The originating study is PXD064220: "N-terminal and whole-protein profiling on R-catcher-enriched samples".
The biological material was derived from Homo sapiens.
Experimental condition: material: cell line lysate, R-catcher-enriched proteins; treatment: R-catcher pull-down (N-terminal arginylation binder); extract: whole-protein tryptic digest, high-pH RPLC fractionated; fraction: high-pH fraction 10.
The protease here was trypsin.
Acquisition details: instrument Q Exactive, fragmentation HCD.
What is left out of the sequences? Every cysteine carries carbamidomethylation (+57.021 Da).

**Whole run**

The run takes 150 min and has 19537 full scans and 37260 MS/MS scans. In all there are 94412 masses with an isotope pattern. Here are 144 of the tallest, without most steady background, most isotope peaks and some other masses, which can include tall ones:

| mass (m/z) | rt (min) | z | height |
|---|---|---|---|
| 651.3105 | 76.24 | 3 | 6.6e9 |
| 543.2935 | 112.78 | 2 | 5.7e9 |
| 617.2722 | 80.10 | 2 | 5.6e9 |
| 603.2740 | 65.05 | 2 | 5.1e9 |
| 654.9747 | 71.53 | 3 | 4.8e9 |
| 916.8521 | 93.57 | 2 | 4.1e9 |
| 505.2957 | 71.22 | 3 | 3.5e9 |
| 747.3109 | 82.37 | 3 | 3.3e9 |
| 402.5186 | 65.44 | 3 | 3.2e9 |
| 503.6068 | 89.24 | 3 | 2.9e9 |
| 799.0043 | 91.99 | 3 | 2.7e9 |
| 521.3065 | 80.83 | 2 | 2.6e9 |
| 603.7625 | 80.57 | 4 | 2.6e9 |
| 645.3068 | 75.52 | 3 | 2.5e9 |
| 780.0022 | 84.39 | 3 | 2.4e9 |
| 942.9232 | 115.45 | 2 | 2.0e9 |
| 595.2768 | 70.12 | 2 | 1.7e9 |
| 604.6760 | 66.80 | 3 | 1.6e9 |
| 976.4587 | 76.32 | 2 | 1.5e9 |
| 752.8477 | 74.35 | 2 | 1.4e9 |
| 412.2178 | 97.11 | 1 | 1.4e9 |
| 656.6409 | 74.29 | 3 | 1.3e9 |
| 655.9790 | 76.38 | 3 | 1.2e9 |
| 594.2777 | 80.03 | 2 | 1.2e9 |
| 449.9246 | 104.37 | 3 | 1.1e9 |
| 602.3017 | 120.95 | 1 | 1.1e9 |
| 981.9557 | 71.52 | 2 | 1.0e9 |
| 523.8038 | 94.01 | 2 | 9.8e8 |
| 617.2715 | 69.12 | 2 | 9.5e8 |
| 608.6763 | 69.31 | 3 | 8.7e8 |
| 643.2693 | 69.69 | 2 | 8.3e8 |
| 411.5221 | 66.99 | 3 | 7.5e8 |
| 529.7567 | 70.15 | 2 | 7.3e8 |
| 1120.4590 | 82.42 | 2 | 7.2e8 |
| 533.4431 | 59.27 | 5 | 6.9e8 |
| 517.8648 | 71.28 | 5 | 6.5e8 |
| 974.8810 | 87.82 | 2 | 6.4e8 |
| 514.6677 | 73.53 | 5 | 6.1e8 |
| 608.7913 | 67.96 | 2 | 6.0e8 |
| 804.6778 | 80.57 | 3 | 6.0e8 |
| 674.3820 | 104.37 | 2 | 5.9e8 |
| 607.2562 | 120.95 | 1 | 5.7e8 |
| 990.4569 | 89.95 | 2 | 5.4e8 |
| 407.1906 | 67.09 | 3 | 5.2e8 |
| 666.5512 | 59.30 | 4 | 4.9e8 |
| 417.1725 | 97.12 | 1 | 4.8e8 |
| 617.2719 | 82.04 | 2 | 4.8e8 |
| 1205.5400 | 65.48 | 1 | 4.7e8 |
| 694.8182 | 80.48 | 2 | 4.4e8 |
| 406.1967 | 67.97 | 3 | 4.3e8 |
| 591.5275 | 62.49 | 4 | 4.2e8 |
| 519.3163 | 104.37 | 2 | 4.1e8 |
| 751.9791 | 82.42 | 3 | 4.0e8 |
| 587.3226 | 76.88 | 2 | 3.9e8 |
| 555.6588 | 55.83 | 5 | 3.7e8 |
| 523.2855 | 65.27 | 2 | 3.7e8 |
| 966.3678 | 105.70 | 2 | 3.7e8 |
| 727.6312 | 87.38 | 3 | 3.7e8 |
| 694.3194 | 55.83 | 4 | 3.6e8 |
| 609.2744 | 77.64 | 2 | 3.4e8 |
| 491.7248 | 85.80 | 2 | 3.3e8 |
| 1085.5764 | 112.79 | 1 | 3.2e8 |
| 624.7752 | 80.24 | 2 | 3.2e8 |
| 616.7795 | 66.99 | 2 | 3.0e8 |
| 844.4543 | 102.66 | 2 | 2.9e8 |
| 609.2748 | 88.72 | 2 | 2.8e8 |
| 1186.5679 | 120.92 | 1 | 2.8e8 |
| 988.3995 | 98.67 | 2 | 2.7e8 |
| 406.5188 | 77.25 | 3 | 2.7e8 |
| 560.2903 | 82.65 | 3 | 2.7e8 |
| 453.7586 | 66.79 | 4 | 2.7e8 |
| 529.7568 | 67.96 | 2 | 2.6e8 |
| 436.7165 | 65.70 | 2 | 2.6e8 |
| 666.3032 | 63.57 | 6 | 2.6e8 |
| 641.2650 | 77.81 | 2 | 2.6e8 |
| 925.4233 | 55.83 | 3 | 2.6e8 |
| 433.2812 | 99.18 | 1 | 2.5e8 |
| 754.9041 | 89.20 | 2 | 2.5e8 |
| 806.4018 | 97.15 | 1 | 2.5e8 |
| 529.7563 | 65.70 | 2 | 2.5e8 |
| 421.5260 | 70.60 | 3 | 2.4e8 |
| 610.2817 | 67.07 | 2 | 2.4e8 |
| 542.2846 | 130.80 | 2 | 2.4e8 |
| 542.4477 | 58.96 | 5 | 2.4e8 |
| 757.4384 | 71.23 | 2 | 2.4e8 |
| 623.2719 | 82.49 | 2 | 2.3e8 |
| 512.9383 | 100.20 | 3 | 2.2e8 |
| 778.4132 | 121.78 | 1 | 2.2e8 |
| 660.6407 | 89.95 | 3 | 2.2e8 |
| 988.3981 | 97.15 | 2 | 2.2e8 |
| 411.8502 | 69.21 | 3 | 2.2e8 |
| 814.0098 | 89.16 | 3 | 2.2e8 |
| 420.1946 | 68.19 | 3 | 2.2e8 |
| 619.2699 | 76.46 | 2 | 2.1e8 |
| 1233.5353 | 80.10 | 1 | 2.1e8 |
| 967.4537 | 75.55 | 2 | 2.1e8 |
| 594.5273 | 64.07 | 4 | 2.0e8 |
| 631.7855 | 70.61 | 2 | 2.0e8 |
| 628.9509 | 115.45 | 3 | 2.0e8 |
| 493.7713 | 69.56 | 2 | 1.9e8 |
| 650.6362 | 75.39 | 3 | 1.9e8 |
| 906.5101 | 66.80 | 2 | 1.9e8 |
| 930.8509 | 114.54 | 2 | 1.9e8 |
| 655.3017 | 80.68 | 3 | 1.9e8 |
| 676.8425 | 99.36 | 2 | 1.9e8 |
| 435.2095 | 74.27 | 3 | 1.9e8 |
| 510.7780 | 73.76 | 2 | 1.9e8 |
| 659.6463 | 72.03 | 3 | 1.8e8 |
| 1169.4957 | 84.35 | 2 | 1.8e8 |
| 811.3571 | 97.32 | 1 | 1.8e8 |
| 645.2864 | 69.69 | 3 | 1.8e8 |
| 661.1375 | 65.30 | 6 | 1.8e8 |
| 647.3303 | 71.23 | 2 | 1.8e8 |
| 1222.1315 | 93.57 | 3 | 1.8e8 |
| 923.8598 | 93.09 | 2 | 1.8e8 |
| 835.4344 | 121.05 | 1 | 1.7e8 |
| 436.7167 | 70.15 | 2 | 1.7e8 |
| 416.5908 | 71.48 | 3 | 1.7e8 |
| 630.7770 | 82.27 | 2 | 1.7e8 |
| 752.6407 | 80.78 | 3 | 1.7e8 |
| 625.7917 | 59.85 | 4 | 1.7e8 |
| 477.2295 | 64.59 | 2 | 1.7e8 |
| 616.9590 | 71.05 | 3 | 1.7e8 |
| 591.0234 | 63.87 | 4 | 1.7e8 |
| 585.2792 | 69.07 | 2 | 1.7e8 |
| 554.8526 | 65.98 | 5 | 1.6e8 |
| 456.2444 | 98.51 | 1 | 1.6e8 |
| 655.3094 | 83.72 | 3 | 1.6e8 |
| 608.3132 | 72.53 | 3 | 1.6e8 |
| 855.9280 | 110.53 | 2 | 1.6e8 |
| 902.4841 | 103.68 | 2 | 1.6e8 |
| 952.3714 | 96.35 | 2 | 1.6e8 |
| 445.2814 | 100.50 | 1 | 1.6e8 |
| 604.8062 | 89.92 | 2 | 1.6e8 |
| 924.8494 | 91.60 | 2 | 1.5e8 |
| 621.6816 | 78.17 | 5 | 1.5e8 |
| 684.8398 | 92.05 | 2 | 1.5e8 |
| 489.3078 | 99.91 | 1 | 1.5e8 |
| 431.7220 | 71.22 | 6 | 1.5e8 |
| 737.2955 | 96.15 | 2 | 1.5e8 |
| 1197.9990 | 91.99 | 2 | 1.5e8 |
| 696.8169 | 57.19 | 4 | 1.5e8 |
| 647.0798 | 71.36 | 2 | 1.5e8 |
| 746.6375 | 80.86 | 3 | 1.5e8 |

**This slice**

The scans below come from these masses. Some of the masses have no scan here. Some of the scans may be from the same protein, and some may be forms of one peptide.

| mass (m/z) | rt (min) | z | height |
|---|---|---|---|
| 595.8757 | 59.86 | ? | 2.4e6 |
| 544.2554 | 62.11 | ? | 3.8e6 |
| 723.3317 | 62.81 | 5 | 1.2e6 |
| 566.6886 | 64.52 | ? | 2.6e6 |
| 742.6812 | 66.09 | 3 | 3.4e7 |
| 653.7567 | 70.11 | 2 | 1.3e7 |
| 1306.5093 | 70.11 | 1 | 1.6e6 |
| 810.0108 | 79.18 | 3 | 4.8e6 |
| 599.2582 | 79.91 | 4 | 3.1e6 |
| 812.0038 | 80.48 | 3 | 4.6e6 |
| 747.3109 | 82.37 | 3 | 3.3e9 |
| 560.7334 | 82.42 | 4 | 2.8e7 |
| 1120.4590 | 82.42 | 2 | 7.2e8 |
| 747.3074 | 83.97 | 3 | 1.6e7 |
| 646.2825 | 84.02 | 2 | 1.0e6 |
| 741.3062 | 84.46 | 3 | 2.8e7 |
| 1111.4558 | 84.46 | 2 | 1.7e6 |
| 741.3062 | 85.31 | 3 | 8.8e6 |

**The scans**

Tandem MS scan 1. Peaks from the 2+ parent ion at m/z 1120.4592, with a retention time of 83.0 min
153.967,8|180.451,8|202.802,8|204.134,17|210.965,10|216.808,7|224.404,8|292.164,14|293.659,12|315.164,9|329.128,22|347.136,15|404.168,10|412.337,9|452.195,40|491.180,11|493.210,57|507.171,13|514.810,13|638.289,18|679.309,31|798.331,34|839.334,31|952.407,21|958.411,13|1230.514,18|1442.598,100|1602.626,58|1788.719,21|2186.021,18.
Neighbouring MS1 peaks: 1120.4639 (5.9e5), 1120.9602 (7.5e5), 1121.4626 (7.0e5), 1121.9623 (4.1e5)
Fragment assignments:
  204.13 y2
  493.21 y4
  679.31 y6
  839.33 y7
  952.41 y8
  1230.51 y10
  1442.60 y12
  1602.63 y13
  1788.72 y15
  292.16 b2
  452.20 b3
  638.29 b5
  798.33 b6
  315.16 y3-H2O
  329.13 int. CSV-H2O
  347.14 int. CSV
  491.18 int. PDYD
  507.17 int. CSVC
What it could be:
1) YKCSVCPDYDLCSVCEGK: very high, 99%
Protein: Sequestosome-1 (SQSTM1, Q13501)

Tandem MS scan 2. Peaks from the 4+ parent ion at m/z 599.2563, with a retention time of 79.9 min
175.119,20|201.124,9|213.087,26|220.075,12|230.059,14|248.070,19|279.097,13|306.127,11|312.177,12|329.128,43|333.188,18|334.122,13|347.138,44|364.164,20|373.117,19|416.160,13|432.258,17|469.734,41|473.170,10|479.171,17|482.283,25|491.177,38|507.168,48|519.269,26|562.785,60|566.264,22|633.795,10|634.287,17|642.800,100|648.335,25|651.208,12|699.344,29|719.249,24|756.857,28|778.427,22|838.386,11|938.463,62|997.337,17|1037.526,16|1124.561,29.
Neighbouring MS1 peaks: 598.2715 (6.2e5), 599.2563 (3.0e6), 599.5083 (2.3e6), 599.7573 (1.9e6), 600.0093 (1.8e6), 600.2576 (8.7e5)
Fragment assignments:
  175.12 y1
  312.18 y2
  482.28 y4
  778.43 y7
  938.46 y8
  469.73 y8^2+
  1037.53 y9
  519.27 y9^2+
  1124.56 y10
  562.79 y10^2+
  642.80 y11^2+
  699.34 y12^2+
  756.86 y13^2+
  838.39 y14^2+
  248.07 b2
  347.14 b3
  507.17 b4
  719.25 b6
  997.34 b8
  633.80 y11-H2O^2+
  634.29 y11-NH3^2+
  230.06 b2-H2O
  329.13 b3-H2O
  220.08 a2
  479.17 a4
  213.09 int. PD
  279.10 int. DY
  373.12 int. CPD
  491.18 int. PDYD
What it could be:
1) CSVCPDYDLCSVCE[Dehydrated]GKGLHR: high, 85%
2) another sequence or form: very low, 15%
Protein: Sequestosome-1 (SQSTM1, Q13501)

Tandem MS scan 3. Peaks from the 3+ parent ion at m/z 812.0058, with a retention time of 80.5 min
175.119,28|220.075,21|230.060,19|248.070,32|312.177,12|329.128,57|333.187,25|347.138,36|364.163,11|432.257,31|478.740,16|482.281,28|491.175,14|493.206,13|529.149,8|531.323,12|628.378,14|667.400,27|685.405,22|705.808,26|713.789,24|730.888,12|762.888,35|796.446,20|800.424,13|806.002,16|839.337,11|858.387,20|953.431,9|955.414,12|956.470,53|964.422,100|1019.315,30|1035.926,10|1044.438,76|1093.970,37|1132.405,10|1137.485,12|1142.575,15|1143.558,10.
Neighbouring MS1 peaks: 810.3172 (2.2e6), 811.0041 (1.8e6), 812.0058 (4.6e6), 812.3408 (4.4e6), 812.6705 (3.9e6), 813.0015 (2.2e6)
Compared with scan 2, the neutral mass is about 40.00 Da heavier. The peaks in common include that scan's b2, b3, y1, y2 and y4. Shifted by that mass, divided by the ion's charge: scan 2's y14^2+ to 858.39.
Fragment assignments:
  175.12 y1
  312.18 y2
  482.28 y4
  667.40 y6
  796.45 y7
  956.47 y8
  478.74 y8^2+
  1142.58 y10
  858.39 y14^2+
  964.42 y16^2+
  1044.44 y17^2+
  1093.97 y18^2+
  1137.49 y19^2+
  248.07 b2
  347.14 b3
  1019.32 b8
  1132.41 b9
  955.41 y16-H2O^2+
  1035.93 y17-NH3^2+
  230.06 b2-H2O
  329.13 b3-H2O
  220.08 a2
  806.00 precursor-H2O^3+
What it could be:
1) CSVCPDYDLCSVCEGKGLHR plus a sodium ion in place of a proton (+21.982 Da), site not determined: high, 90%
Protein: Sequestosome-1 (SQSTM1, Q13501)

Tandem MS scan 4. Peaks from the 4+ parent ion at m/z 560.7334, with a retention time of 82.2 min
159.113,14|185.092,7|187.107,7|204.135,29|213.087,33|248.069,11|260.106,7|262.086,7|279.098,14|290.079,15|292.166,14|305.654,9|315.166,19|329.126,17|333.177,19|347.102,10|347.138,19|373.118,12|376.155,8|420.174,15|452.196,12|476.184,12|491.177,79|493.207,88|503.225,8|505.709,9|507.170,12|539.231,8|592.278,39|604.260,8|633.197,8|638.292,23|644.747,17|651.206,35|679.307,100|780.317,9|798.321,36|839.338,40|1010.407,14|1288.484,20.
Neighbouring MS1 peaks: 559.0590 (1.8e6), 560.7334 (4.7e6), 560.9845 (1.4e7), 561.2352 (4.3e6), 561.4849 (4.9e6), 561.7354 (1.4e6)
The same neutral mass as scan 1, in a different charge state. Shared peaks include scan 1's b2, b3, b5, b6, y2, y4, y6 and y7.
Fragment assignments:
  204.14 y2
  333.18 y3
  493.21 y4
  592.28 y5
  679.31 y6
  839.34 y7
  420.17 y7^2+
  292.17 b2
  452.20 b3
  539.23 b4
  638.29 b5
  798.32 b6
  1010.41 b8
  505.71 b8^2+
  1288.48 b10
  644.75 b10^2+
  187.11 y2-NH3
  315.17 y3-H2O
  476.18 y4-NH3
  780.32 b6-H2O
  185.09 int. PD-CO
  213.09 int. PD
  248.07 int. CS
  260.11 int. VC
  262.09 int. CE-CO
  279.10 int. DY
  290.08 int. CE
  329.13 int. CSV-H2O
  347.10 int. CEG
  347.14 int. CSV
  373.12 int. CPD
  491.18 int. PDYD
  507.17 int. CSVC
  604.26 int. PDYDL
What it could be:
1) YKCSVCPDYDLCSVCEGK: very high, 99%
Protein: Sequestosome-1 (SQSTM1, Q13501)

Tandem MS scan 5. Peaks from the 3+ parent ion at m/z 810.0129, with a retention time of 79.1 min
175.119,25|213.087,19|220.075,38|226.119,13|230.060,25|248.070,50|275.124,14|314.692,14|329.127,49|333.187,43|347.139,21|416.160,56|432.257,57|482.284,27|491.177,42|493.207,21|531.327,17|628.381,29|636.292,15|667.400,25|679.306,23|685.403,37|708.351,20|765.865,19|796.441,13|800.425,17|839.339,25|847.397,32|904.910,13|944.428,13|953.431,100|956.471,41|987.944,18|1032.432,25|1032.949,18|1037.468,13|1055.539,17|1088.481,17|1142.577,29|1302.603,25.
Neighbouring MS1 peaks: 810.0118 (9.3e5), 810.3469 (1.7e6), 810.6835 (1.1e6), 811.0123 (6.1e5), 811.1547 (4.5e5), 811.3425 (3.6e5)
Relative to scan 3, the neutral mass is about 5.98 Da lighter. Recurring here: that scan's b2, b3, y1, y4, y6, y7, y8 and y10.
Fragment assignments:
  175.12 y1
  482.28 y4
  667.40 y6
  796.44 y7
  956.47 y8
  1055.54 y9
  1142.58 y10
  1302.60 y11
  708.35 y12^2+
  765.87 y13^2+
  847.40 y14^2+
  904.91 y15^2+
  248.07 b2
  347.14 b3
  1032.43 y17-H2O^2+
  230.06 b2-H2O
  329.13 b3-H2O
  220.08 a2
What it could be:
1) CSVCP[Oxidation]DYDLCSVCEGKGLHR: moderate, 75%
2) another sequence or form: very low, 25%
Protein: Sequestosome-1 (SQSTM1, Q13501), if the peptide is right

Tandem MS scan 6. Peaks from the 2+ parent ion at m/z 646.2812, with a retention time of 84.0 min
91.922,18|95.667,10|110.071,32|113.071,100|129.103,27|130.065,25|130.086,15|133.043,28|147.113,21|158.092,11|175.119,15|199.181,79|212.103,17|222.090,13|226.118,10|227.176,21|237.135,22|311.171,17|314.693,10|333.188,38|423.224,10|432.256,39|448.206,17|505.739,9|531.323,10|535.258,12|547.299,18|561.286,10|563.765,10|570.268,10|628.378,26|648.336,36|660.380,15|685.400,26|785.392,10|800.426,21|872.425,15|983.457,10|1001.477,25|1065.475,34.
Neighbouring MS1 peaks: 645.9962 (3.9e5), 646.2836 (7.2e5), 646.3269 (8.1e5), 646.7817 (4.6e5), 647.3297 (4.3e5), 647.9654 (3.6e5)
Fragment assignments:
  175.12 y1
  333.19 y3
  432.26 y4
  531.32 y5
  628.38 y6
  314.69 y6^2+
  685.40 y7
  158.09 y1-NH3
  133.04 a1
What it could be:
1) CDGCNGPVVGTR: very high, 99%
Protein: Sequestosome-1 (SQSTM1, Q13501)

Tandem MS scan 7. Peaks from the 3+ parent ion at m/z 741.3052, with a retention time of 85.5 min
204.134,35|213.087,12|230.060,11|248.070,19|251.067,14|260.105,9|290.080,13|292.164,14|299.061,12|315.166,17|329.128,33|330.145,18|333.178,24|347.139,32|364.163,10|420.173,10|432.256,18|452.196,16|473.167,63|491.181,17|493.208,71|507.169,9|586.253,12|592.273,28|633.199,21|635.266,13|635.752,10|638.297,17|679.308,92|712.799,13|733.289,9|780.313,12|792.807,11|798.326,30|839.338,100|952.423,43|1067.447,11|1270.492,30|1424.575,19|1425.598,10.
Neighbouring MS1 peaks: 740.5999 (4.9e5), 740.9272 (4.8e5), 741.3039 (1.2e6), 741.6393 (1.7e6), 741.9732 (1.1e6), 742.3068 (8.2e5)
Compared with scan 1, the neutral mass is about 18.01 Da lighter. Shared peaks include scan 1's b3, b5, b6, y2, y4, y6, y7 and y8. Moved by the same mass: scan 1's y12 to 1424.58.
Fragment assignments:
  204.13 y2
  333.18 y3
  493.21 y4
  592.27 y5
  679.31 y6
  839.34 y7
  420.17 y7^2+
  952.42 y8
  1067.45 y9
  1424.58 y12
  712.80 y12^2+
  792.81 y13^2+
  292.16 b2
  452.20 b3
  638.30 b5
  798.33 b6
  1270.49 b10
  635.75 b10^2+
  315.17 y3-H2O
  780.31 b6-H2O
  230.06 int. CS-H2O
  248.07 int. CS
  260.11 int. VC
  290.08 int. CE
  329.13 int. CSV-H2O
  347.14 int. CSV
  473.17 int. PD[Dehydrated]YD
  507.17 int. CSVC
  586.25 int. PD[Dehydrated]YDL
What it could be:
1) YKCSVCPD[Dehydrated]YDLCSVCEGK: moderate, 80%
2) another sequence or form: very low, 20%
Protein: Sequestosome-1 (SQSTM1, Q13501), if the peptide is right

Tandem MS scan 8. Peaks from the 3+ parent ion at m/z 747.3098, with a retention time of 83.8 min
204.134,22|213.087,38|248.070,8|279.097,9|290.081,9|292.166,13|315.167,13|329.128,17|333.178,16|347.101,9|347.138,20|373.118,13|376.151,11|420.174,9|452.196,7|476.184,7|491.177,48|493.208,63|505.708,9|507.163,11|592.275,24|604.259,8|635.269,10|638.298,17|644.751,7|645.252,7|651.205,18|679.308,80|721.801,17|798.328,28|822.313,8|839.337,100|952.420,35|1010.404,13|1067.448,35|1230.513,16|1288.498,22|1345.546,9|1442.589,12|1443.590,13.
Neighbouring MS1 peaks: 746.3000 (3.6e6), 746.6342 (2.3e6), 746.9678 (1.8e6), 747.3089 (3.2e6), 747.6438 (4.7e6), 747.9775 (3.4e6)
The same neutral mass as scan 4, at another charge, but 2 min later. Recurring here: scan 4's b10^2+, y2, y3, y4, y5, y6, y7 and y7^2+.
Fragment assignments:
  204.13 y2
  333.18 y3
  493.21 y4
  592.28 y5
  679.31 y6
  839.34 y7
  420.17 y7^2+
  952.42 y8
  1067.45 y9
  1230.51 y10
  1345.55 y11
  1442.59 y12
  721.80 y12^2+
  292.17 b2
  452.20 b3
  638.30 b5
  798.33 b6
  1010.40 b8
  505.71 b8^2+
  1288.50 b10
  644.75 b10^2+
  315.17 y3-H2O
  476.18 y4-NH3
  822.31 y7-NH3
  213.09 int. PD
  248.07 int. CS
  279.10 int. DY
  290.08 int. CE
  329.13 int. CSV-H2O
  347.10 int. CEG
  347.14 int. CSV
  373.12 int. CPD
  376.15 int. PDY
  491.18 int. PDYD
  604.26 int. PDYDL
  645.25 b10^2+ 13C
  1443.59 y12 13C
What it could be:
1) YKCSVCPDYDLCSVCEGK: very high, 99%
Protein: Sequestosome-1 (SQSTM1, Q13501)

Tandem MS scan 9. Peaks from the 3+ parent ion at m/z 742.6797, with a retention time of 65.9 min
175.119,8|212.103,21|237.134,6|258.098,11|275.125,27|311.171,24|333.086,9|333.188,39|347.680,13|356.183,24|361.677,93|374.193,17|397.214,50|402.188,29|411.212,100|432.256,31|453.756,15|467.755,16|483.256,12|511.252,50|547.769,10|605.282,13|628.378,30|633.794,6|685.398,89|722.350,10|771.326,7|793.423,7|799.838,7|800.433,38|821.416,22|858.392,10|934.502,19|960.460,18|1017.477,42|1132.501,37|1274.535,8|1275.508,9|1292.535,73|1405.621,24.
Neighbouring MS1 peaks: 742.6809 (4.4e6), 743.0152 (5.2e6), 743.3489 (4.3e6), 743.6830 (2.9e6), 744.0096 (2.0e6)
Fragment assignments: none made
What it could be: none found

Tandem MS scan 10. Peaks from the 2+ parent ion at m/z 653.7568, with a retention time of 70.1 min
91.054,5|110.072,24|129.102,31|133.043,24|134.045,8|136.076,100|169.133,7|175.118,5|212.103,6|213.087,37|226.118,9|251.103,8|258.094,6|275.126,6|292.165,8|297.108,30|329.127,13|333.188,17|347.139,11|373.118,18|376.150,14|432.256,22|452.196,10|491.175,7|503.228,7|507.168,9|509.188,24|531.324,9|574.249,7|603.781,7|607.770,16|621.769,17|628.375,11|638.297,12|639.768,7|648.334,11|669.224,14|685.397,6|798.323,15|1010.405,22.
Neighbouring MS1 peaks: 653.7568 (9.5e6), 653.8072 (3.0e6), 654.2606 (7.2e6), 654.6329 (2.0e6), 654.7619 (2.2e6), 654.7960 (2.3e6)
Relative to scan 1, the neutral mass is about 933.40 Da lighter. Shared peaks include that scan's b2, b3, b5 and b6. Shifted by that mass: that scan's y10 to 297.11 (y2 here), y12 to 509.19 (y4 here), y13 to 669.22 (y5 here).
Fragment assignments:
  134.05 y1
  297.11 y2
  509.19 y4
  669.22 y5
  292.17 b2
  452.20 b3
  638.30 b5
  798.32 b6
  1010.41 b8
  491.18 y4-H2O
  213.09 int. PD
  329.13 int. CSV-H2O
  347.14 int. CSV
  373.12 int. CPD
  376.15 int. PDY
  507.17 int. CSVC
  133.04 C(cam) immonium
  136.08 Y immonium
What it could be:
1) YKCSVCPDYD: very high, 99%
Protein: Sequestosome-1 (SQSTM1, Q13501)

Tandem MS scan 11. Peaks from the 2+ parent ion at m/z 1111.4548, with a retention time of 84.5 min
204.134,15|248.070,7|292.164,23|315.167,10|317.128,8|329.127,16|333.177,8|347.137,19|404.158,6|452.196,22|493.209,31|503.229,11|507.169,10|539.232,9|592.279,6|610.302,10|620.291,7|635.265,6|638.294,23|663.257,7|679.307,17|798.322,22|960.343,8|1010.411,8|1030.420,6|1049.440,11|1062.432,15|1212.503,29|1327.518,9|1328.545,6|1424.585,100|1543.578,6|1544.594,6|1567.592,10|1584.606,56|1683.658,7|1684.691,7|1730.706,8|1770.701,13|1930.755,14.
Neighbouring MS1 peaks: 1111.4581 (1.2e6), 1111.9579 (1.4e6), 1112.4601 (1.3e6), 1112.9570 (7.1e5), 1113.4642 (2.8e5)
Against scan 1, the neutral mass is about 18.01 Da lighter. Shared peaks include that scan's b2, b3, b5, b6, y2, y4 and y6. Shifted by that mass: scan 1's y10 to 1212.50, y12 to 1424.59, y13 to 1584.61, y15 to 1770.70.
Fragment assignments:
  204.13 y2
  333.18 y3
  493.21 y4
  592.28 y5
  679.31 y6
  1049.44 y9
  1212.50 y10
  1327.52 y11
  1424.59 y12
  1584.61 y13
  1683.66 y14
  1770.70 y15
  1930.76 y16
  292.16 b2
  452.20 b3
  539.23 b4
  638.29 b5
  798.32 b6
  1010.41 b8
  1543.58 b12
  315.17 y3-H2O
  1567.59 y13-NH3
  620.29 b5-H2O
  610.30 a5
  248.07 int. CS
  329.13 int. CSV-H2O
  347.14 int. CSV
  507.17 int. CSVC
  1544.59 b12 13C
What it could be:
1) YKCSVCPDYD[Dehydrated]LCSVCEGK: high, 85%
2) another sequence or form: very low, 15%
Protein: Sequestosome-1 (SQSTM1, Q13501)

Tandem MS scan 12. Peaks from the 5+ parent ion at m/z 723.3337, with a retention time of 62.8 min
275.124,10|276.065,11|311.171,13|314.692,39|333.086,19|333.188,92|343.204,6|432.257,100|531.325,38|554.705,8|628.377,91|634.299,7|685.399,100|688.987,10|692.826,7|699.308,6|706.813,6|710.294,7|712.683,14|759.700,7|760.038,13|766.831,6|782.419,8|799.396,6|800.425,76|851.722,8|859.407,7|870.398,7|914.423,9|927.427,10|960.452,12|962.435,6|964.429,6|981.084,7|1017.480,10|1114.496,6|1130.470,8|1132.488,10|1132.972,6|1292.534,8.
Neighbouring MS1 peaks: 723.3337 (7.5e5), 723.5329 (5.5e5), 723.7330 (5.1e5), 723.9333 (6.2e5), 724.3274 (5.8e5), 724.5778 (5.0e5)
Fragment assignments:
  333.19 y3
  432.26 y4
  531.33 y5
  628.38 y6
  314.69 y6^2+
  685.40 y7
  343.20 y7^2+
  800.43 y8
  960.45 y9
  1017.48 y10
  1292.53 y12
  962.44 b8
  782.42 y8-H2O
  1114.50 y11-H2O
  276.07 int. CD
  311.17 int. PNV
  333.09 int. CDG
  699.31 int. PNVICD
What it could be:
1) DHRPPCAQEAPRNMVHPNVICDGCN[Deamidated]GPVVGTR picked at isotope +1: high, 90%
Protein: Sequestosome-1 (SQSTM1, Q13501)

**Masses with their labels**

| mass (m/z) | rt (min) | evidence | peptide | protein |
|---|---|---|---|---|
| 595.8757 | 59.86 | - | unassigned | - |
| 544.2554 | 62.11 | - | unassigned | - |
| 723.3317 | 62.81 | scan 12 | DHRPPCAQEAPRNMVHPNVICDGCN[Deamidated]GPVVGTR picked at isotope +1 | SQSTM1 |
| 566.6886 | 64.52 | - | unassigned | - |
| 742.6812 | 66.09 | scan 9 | unassigned | - |
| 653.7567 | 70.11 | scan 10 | YKCSVCPDYD | SQSTM1 |
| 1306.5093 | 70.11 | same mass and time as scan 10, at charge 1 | YKCSVCPDYD | SQSTM1 |
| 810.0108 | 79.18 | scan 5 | CSVCP[Oxidation]DYDLCSVCEGKGLHR (uncertain) | SQSTM1, if the peptide is right |
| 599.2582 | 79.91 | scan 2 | CSVCPDYDLCSVCE[Dehydrated]GKGLHR | SQSTM1 |
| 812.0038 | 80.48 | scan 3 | CSVCPDYDLCSVCEGKGLHR with a sodium ion in place of a proton (+21.982 Da); the site is not settled | SQSTM1 |
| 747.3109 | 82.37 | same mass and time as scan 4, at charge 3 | YKCSVCPDYDLCSVCEGK | SQSTM1 |
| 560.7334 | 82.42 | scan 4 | YKCSVCPDYDLCSVCEGK | SQSTM1 |
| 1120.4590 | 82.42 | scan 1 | YKCSVCPDYDLCSVCEGK | SQSTM1 |
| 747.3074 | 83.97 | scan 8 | YKCSVCPDYDLCSVCEGK | SQSTM1 |
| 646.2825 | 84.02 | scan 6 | CDGCNGPVVGTR | SQSTM1 |
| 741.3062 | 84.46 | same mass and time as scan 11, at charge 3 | YKCSVCPDYD[Dehydrated]LCSVCEGK | SQSTM1 |
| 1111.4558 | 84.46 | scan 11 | YKCSVCPDYD[Dehydrated]LCSVCEGK | SQSTM1 |
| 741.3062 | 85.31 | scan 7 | YKCSVCPD[Dehydrated]YDLCSVCEGK (uncertain) | SQSTM1, if the peptide is right |

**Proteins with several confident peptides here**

- Scans 1, 2, 3, 4, 6, 8, 10, 11 and 12: 5 peptides of Sequestosome-1 (SQSTM1, Q13501). These scans cover residues 108-161 of its 440 residues. Scans 5 and 7 may belong here too.